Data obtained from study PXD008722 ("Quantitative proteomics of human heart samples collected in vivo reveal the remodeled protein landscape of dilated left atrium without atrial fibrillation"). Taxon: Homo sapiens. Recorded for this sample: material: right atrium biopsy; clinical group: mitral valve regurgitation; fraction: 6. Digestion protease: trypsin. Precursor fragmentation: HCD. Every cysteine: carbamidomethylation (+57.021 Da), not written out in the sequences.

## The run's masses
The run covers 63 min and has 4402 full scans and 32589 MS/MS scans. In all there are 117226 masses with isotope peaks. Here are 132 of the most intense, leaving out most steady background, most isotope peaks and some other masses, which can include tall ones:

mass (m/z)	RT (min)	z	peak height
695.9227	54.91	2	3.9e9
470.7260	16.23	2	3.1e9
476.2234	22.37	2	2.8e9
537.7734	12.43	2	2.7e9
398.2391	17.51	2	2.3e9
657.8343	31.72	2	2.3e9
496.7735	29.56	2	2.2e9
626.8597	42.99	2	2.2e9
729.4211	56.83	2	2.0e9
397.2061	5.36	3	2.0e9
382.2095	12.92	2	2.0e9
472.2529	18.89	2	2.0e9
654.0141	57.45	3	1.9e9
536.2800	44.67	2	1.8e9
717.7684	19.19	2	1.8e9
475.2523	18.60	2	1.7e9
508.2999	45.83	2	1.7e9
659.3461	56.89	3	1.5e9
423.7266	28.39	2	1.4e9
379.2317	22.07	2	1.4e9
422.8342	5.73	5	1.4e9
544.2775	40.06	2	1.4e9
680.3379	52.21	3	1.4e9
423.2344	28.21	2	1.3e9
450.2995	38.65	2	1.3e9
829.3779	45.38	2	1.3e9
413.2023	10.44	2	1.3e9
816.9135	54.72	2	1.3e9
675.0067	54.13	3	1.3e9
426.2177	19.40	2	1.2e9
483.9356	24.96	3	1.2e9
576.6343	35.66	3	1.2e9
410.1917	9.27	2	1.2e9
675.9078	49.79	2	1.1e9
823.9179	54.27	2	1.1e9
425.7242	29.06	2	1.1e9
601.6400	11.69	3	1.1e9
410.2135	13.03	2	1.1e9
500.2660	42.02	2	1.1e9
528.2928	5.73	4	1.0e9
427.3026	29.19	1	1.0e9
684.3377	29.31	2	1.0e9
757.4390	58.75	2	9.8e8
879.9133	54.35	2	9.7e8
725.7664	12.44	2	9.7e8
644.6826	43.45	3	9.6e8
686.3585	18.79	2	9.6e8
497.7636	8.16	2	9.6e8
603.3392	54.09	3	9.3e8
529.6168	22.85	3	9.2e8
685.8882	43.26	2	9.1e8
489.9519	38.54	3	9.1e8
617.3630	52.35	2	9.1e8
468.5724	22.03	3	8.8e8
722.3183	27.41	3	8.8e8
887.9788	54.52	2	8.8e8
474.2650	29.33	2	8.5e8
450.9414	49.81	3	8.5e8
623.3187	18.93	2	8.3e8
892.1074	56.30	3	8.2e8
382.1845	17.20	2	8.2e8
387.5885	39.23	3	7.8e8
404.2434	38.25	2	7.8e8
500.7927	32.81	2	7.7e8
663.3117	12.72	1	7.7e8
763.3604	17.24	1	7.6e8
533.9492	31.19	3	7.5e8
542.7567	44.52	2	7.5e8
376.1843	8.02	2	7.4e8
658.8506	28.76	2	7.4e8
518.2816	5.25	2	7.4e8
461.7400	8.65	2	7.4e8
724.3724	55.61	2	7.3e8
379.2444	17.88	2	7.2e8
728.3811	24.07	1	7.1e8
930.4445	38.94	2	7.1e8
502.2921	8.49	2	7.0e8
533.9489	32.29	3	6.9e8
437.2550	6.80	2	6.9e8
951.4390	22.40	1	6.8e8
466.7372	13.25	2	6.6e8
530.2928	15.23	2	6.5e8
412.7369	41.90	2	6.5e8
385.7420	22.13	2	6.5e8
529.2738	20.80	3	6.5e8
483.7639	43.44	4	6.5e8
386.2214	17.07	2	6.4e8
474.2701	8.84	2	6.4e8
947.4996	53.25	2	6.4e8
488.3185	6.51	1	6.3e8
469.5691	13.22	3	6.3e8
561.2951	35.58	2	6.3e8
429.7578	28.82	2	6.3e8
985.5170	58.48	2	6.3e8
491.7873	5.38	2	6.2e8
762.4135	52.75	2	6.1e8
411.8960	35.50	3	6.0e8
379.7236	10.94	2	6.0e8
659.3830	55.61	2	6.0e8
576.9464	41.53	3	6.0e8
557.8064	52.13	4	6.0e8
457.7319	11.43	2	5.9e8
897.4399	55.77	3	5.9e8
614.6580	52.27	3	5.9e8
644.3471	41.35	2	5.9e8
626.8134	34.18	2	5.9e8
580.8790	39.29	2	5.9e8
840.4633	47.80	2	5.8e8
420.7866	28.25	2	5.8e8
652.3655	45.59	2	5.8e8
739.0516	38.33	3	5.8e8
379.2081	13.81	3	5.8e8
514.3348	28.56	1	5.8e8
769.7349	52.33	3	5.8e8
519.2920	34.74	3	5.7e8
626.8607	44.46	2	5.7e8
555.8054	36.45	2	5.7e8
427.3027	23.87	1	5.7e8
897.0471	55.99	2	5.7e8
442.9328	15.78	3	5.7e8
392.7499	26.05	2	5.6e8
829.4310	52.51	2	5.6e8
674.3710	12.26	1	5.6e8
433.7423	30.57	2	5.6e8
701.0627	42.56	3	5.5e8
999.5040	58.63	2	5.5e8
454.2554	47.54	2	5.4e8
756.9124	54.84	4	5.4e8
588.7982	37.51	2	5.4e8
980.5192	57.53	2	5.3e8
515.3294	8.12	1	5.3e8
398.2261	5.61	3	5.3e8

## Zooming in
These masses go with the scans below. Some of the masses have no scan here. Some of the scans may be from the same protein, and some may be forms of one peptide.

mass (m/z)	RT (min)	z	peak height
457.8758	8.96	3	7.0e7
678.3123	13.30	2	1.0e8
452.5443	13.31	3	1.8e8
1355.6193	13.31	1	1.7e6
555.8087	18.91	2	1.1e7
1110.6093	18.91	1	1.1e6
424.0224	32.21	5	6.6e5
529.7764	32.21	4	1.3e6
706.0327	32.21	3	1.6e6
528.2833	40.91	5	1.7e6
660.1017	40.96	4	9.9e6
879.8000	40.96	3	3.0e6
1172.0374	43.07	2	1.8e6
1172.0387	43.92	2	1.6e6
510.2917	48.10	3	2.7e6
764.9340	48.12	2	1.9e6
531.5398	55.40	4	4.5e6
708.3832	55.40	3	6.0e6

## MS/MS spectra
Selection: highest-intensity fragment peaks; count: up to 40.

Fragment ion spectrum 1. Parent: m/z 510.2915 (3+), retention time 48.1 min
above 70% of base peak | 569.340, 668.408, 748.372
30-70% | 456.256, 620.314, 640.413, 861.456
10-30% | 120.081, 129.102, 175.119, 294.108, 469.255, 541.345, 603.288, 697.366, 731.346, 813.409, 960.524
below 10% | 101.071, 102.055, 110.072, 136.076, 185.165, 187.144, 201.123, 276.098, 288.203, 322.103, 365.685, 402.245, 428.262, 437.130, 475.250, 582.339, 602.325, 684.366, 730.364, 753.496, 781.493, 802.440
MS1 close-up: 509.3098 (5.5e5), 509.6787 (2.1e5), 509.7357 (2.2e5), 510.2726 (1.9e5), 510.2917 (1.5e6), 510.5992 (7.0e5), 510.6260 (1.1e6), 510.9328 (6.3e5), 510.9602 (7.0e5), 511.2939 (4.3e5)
Best match: RDALLVIQW(+31.99)NIR
Match confidence: good, 90%
Marked peaks: 175.119: y1 | 288.203: y2 | 402.245: y3 | 620.314: y4 | 748.372: y5 | 861.456: y6 | 960.524: y7 | 456.256: b4 | 569.340: b5 | 668.408: b6 | 781.493: b7 | 603.288: y4-NH3 | 731.346: y5-NH3 | 428.262: a4 | 541.345: a5 | 640.413: a6 | 753.496: a7 | 101.071: imm(Q)

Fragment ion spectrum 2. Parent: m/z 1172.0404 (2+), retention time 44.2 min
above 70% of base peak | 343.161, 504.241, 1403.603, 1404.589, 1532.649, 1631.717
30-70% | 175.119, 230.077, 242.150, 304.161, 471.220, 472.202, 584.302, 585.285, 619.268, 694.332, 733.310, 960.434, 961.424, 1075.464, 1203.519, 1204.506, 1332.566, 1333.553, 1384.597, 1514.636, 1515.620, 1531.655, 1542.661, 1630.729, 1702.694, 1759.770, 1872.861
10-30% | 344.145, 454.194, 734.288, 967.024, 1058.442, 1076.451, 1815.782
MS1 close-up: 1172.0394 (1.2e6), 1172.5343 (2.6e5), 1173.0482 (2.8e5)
Best match: NDLQLQVQAEQ(+0.98)DNLNDAEER
Match confidence: speculative, 30%
Could also be: NDLQLQ(+0.98)VQAEQDNLNDAEER, speculative, 25%; NDLQLQVQAEQDNLN(+0.98)DAEER, speculative, 15%; NDLQLQVQ(+0.98)AEQDNLNDAEER, speculative, 10%
Too few site-determining ions to place the modification firmly.
Marked peaks (first sequence): 175.119: y1 | 304.161: y2 | 504.241: y4 | 619.268: y5 | 733.310: y6 | 960.434: y8 | 1075.464: y9 | 1204.506: y10 | 1333.553: y11 | 1404.589: y12 | 1532.649: y13 | 1631.717: y14 | 1759.770: y15 | 1872.861: y16 | 230.077: b2 | 343.161: b3 | 471.220: b4 | 584.302: b5 | 1058.442: y9-NH3 | 1514.636: y13-H2O | 1515.620: y13-NH3 | 454.194: b4-NH3 | 242.150: int. LQ | 472.202: int. Q(+0.98)DNL

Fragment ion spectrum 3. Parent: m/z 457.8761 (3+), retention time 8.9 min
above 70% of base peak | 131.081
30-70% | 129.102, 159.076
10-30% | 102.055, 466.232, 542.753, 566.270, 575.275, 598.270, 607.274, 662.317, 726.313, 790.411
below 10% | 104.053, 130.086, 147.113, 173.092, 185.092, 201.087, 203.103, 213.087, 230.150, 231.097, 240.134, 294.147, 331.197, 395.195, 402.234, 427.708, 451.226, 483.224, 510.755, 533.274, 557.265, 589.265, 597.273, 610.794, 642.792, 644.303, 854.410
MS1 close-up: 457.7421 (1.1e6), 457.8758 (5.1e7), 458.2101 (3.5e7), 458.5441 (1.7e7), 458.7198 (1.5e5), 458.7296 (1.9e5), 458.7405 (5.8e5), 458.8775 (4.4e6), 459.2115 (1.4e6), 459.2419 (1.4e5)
Best match: SAETEKEMATM(+15.99)K
Match confidence: firm, 99%
Marked peaks: 147.113: y1 | 294.147: y2 | 395.195: y3 | 466.232: y4 | 597.273: y5 | 726.313: y6 | 854.410: y7 | 427.708: y7++ | 542.753: y9++ | 607.274: y10++ | 642.792: y11++ | 159.076: b2 | 129.102: y1-H2O | 130.086: y1-NH3 | 230.150: y2-CH4SO | 331.197: y3-CH4SO | 402.234: y4-CH4SO | 533.274: y5-CH4SO | 662.317: y6-CH4SO | 790.411: y7-CH4SO | 483.224: y8-H2O++ | 510.755: y9-CH4SO++ | 575.275: y10-CH4SO++ | 598.270: y10-H2O++ | 610.794: y11-CH4SO++ | 131.081: a2 | 173.092: int. AT | 201.087: int. AE | 203.103: int. ET-CO | 213.087: int. ET-H2O | 231.097: int. ET | 102.055: imm(E) | 104.053: imm(M)

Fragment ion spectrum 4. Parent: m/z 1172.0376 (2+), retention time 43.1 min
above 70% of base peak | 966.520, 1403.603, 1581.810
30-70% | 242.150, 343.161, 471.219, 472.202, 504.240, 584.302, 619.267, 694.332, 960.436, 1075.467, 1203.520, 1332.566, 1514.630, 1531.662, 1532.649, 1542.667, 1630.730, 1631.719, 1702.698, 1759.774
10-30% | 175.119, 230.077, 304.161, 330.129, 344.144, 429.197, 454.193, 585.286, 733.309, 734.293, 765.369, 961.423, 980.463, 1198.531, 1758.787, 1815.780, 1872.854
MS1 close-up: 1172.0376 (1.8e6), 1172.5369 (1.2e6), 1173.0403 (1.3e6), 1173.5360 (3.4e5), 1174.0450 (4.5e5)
Best match: NDLQLQ(+0.98)VQAEQDNLNDAEER
Match confidence: fair, 80%
Could also be: NDLQLQVQ(+0.98)AEQDNLNDAEER, speculative, 15%
Too few site-determining ions to place the modification firmly.
Marked peaks (first sequence): 175.119: y1 | 304.161: y2 | 504.240: y4 | 619.267: y5 | 733.309: y6 | 960.436: y8 | 1075.467: y9 | 1203.520: y10 | 1332.566: y11 | 1403.603: y12 | 1531.662: y13 | 1630.730: y14 | 1759.774: y15 | 1872.854: y16 | 230.077: b2 | 343.161: b3 | 471.219: b4 | 584.302: b5 | 1514.630: y13-NH3 | 454.193: b4-NH3 | 242.150: int. LQ | 330.129: int. AEE

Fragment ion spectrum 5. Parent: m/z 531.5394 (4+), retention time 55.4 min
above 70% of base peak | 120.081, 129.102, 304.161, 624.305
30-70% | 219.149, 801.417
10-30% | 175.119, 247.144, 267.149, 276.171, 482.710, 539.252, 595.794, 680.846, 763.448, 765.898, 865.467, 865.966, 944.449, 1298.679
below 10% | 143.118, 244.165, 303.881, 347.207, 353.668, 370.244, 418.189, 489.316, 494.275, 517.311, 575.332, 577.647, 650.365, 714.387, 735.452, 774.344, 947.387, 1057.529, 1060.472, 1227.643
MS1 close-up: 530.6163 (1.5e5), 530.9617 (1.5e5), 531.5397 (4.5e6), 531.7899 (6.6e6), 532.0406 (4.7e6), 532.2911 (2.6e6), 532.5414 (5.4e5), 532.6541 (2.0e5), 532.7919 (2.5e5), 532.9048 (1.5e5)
Best match: VFFKAGLLGLLEEMRDER
Match confidence: firm, 99%
Marked peaks: 175.119: y1 | 304.161: y2 | 353.668: y5++ | 418.189: y6++ | 482.710: y7++ | 539.252: y8++ | 595.794: y9++ | 624.305: y10++ | 680.846: y11++ | 765.898: y13++ | 801.417: y14++ | 865.467: y15++ | 247.144: b2 | 650.365: b6 | 763.448: b7 | 947.387: y7-NH3 | 1060.472: y8-NH3 | 575.332: b5-H2O | 219.149: a2 | 735.452: a7 | 276.171: int. FK | 347.207: int. FKA | 370.244: int. KAGL | 494.275: int. FFKA | 120.081: imm(F) | 865.966: y15++ 13C

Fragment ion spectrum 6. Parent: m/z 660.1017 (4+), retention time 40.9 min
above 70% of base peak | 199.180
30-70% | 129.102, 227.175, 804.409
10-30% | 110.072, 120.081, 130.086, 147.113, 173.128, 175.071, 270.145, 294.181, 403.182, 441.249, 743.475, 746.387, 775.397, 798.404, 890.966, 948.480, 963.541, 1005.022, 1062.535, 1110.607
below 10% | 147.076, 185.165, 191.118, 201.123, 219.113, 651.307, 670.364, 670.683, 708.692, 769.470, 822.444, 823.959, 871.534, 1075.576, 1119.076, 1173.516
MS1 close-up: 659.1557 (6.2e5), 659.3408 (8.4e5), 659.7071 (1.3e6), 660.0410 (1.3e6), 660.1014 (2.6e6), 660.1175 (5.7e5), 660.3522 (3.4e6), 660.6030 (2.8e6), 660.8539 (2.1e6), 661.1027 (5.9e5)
Best match: LLSSLDIDHNQYKFGHTKVFFK
Match confidence: firm, 99%
Marked peaks: 147.113: y1 | 294.181: y2 | 441.249: y3 | 963.541: y8 | 1110.607: y9 | 822.444: y13++ | 890.966: y14++ | 948.480: y15++ | 1005.022: y16++ | 1062.535: y17++ | 708.692: y17+++ | 1119.076: y18++ | 746.387: y18+++ | 775.397: y19+++ | 804.409: y20+++ | 227.175: b2 | 129.102: y1-H2O | 130.086: y1-NH3 | 199.180: a2 | 147.076: int. SS-CO | 173.128: int. LS-CO | 175.071: int. SS | 201.123: int. LS | 403.182: int. SSLD | 110.072: imm(H) | 120.081: imm(F)

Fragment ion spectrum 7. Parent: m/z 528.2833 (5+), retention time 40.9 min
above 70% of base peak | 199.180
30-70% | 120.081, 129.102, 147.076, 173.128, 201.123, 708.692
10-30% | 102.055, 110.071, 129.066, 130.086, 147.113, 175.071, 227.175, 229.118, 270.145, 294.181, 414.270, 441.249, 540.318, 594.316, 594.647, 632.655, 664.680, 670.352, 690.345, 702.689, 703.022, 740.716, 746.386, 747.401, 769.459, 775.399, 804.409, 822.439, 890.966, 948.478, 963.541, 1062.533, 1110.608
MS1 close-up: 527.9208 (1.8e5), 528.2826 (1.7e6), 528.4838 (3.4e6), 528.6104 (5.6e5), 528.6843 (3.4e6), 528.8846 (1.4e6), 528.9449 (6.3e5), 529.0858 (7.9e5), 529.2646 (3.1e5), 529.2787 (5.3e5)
The same neutral mass as scan 6, at another charge and at about the same time. Shared peaks include scan 6's y13++, y14++, y15++, y17++, y17+++, y18+++, y19+++ and y20+++.
Best match: LLSSLDIDHNQYKFGHTKVFFK
Match confidence: firm, 99%
Marked peaks: 147.113: y1 | 294.181: y2 | 441.249: y3 | 540.318: y4 | 769.459: y6 | 963.541: y8 | 1110.608: y9 | 822.439: y13++ | 890.966: y14++ | 594.316: y14+++ | 948.478: y15++ | 632.655: y15+++ | 670.352: y16+++ | 1062.533: y17++ | 708.692: y17+++ | 746.386: y18+++ | 775.399: y19+++ | 804.409: y20+++ | 227.175: b2 | 129.102: y1-H2O | 130.086: y1-NH3 | 199.180: a2 | 147.076: int. SS-CO | 173.128: int. LS-CO | 175.071: int. SS | 201.123: int. LS | 229.118: int. LD | 110.071: imm(H) | 120.081: imm(F) | 594.647: y14+++ 13C

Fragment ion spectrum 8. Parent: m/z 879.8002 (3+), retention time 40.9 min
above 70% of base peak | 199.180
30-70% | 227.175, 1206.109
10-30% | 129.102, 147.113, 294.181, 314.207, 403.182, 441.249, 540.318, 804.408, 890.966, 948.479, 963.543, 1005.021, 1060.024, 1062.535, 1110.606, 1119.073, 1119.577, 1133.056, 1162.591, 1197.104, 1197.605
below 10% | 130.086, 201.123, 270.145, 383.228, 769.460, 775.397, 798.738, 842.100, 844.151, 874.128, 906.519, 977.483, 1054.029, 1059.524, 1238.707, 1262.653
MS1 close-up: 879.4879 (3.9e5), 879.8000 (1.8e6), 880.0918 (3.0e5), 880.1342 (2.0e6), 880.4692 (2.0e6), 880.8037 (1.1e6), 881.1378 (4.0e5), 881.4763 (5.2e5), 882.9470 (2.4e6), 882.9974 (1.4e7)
The same neutral mass as scan 6, in a different charge state and at about the same time. Shared peaks include scan 6's y9, y14++, y15++, y16++, y17++, y18++, y19+++ and y20+++.
Best match: LLSSLDIDHNQYKFGHTKVFFK
Match confidence: firm, 99%
Marked peaks: 147.113: y1 | 294.181: y2 | 441.249: y3 | 540.318: y4 | 769.460: y6 | 906.519: y7 | 963.543: y8 | 1110.606: y9 | 1238.707: y10 | 890.966: y14++ | 948.479: y15++ | 1005.021: y16++ | 1062.535: y17++ | 1119.073: y18++ | 1162.591: y19++ | 775.397: y19+++ | 1206.109: y20++ | 804.408: y20+++ | 1262.653: y21++ | 842.100: y21+++ | 227.175: b2 | 314.207: b3 | 129.102: y1-H2O | 130.086: y1-NH3 | 1054.029: y17-NH3++ | 1197.104: y20-H2O++ | 1197.605: y20-NH3++ | 383.228: b4-H2O | 199.180: a2 | 874.128: prec-NH3+++ | 201.123: int. LS | 403.182: int. SSLD | 1119.577: y18++ 13C

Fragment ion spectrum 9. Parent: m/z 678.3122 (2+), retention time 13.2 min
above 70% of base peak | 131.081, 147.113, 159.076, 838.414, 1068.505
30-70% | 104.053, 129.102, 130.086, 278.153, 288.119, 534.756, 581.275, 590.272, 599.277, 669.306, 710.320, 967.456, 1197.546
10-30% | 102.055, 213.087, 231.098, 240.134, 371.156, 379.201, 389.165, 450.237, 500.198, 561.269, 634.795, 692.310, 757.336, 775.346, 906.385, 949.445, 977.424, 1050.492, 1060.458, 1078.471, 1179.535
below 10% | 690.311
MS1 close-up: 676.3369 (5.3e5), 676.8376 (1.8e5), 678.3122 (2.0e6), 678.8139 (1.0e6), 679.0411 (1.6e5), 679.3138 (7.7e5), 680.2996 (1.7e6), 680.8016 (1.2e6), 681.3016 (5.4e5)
Against scan 3, this peptide measures about 16.00 Da lighter. The peaks in common include scan 3's b2 and y1. Moved by the same mass: that scan's y2 to 278.153, y3 to 379.201, y4 to 450.237, y5 to 581.275, y6 to 710.320.
Best match: SAETEKEMATMK
Match confidence: firm, 99%
Marked peaks: 147.113: y1 | 278.153: y2 | 379.201: y3 | 450.237: y4 | 581.275: y5 | 710.320: y6 | 838.414: y7 | 967.456: y8 | 1068.505: y9 | 534.756: y9++ | 1197.546: y10 | 599.277: y10++ | 634.795: y11++ | 159.076: b2 | 288.119: b3 | 389.165: b4 | 775.346: b7 | 906.385: b8 | 977.424: b9 | 1078.471: b10 | 129.102: y1-H2O | 130.086: y1-NH3 | 692.310: y6-H2O | 949.445: y8-H2O | 1050.492: y9-H2O | 1179.535: y10-H2O | 590.272: y10-H2O++ | 371.156: b4-H2O | 500.198: b5-H2O | 757.336: b7-H2O | 1060.458: b10-H2O | 131.081: a2 | 669.306: prec-H2O++ | 213.087: int. ET-H2O | 231.098: int. ET | 102.055: imm(E) | 104.053: imm(M)

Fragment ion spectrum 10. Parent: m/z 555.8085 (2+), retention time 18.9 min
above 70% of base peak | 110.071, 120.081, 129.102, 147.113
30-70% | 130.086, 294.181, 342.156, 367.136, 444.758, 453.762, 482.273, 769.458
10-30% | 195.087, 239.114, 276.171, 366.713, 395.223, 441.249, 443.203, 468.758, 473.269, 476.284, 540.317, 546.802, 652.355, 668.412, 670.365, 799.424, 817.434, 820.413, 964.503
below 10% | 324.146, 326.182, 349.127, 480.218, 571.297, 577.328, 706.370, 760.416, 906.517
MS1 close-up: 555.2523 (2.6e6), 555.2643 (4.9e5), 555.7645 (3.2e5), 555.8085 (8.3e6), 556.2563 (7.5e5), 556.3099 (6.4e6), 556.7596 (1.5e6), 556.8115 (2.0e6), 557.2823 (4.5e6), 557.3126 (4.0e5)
Against scan 6, the neutral mass is about 1526.78 Da lighter. Shared peaks include scan 6's y1, y2 and y3.
Best match: FGHTKVFFK
Match confidence: firm, 99%
Marked peaks: 147.113: y1 | 294.181: y2 | 441.249: y3 | 540.317: y4 | 668.412: y5 | 769.458: y6 | 906.517: y7 | 453.762: y7++ | 482.273: y8++ | 342.156: b3 | 443.203: b4 | 571.297: b5 | 670.365: b6 | 817.434: b7 | 964.503: b8 | 129.102: y1-H2O | 130.086: y1-NH3 | 276.171: y2-H2O | 444.758: y7-H2O++ | 473.269: y8-H2O++ | 324.146: b3-H2O | 652.355: b6-H2O | 799.424: b7-H2O | 546.802: prec-H2O++ | 195.087: int. GH | 239.114: int. HT | 476.284: int. TKVF | 110.071: imm(H) | 120.081: imm(F)

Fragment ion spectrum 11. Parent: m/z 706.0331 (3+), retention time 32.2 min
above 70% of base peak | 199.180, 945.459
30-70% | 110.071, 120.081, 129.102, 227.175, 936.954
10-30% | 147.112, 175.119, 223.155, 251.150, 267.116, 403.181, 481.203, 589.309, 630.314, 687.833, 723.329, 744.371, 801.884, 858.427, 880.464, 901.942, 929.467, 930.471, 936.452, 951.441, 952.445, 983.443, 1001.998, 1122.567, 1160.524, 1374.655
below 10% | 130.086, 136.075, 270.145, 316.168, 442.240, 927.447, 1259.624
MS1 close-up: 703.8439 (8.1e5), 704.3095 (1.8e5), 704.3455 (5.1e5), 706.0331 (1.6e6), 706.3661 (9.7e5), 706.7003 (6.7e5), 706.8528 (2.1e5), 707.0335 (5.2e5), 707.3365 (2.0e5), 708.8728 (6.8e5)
Compared with scan 6, this peptide measures about 521.30 Da lighter. The peaks in common include scan 6's b2 and y1. Moved by the same mass, divided by the ion's charge: scan 6's y8 to 442.240 (y4 here), y9 to 589.309 (y5 here), y14++ to 630.314 (y10++ here), y15++ to 687.833 (y11++ here), y16++ to 744.371 (y12++ here).
Best match: LLSSLDIDHNQYKFGHTK
Match confidence: firm, 99%
Marked peaks: 147.112: y1 | 442.240: y4 | 589.309: y5 | 880.464: y7 | 1122.567: y9 | 1259.624: y10 | 630.314: y10++ | 1374.655: y11 | 687.833: y11++ | 744.371: y12++ | 801.884: y13++ | 858.427: y14++ | 901.942: y15++ | 945.459: y16++ | 1001.998: y17++ | 227.175: b2 | 129.102: y1-H2O | 130.086: y1-NH3 | 936.452: y16-H2O++ | 199.180: a2 | 403.181: int. SSLD | 481.203: int. DIDH | 110.071: imm(H) | 120.081: imm(F) | 136.075: imm(Y) | 936.954: y16-H2O++ 13C

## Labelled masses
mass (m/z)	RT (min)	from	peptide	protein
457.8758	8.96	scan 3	SAETEKEMATM(+15.99)K	MYH6 (or a close relative)
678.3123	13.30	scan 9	SAETEKEMATMK	MYH6 (or a close relative)
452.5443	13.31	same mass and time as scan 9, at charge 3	SAETEKEMATMK	MYH6 (or a close relative)
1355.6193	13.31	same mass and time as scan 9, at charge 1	SAETEKEMATMK	MYH6 (or a close relative)
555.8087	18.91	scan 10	FGHTKVFFK	MYH6 (or a close relative)
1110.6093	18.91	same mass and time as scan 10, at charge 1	FGHTKVFFK	MYH6 (or a close relative)
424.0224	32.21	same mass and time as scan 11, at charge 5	LLSSLDIDHNQYKFGHTK	MYH6 (or a close relative)
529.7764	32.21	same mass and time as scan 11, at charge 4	LLSSLDIDHNQYKFGHTK	MYH6 (or a close relative)
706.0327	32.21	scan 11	LLSSLDIDHNQYKFGHTK	MYH6 (or a close relative)
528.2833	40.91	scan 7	LLSSLDIDHNQYKFGHTKVFFK	MYH6 (or a close relative)
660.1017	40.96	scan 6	LLSSLDIDHNQYKFGHTKVFFK	MYH6 (or a close relative)
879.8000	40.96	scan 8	LLSSLDIDHNQYKFGHTKVFFK	MYH6 (or a close relative)
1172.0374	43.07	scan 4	NDLQLQ(+0.98)VQAEQDNLNDAEER (site uncertain)	MYH6
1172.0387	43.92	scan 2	NDLQLQVQAEQ(+0.98)DNLNDAEER (site uncertain)	MYH6
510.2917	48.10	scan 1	RDALLVIQW(+31.99)NIR	MYH6
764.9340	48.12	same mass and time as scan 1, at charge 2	RDALLVIQW(+31.99)NIR	MYH6
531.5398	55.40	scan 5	VFFKAGLLGLLEEMRDER	MYH6 (or a close relative)
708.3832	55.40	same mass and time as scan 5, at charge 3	VFFKAGLLGLLEEMRDER	MYH6 (or a close relative)

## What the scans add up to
- Scans 1, 2, 3, 4, 5, 6, 7, 8, 9, 10 and 11: 7 peptides of Myosin-6 (MYH6, P13533). These scans cover residues 747-782, 810-821, 844-855 and 887-906 of its 1939 residues. 5 of the peptides could also come from a close relative.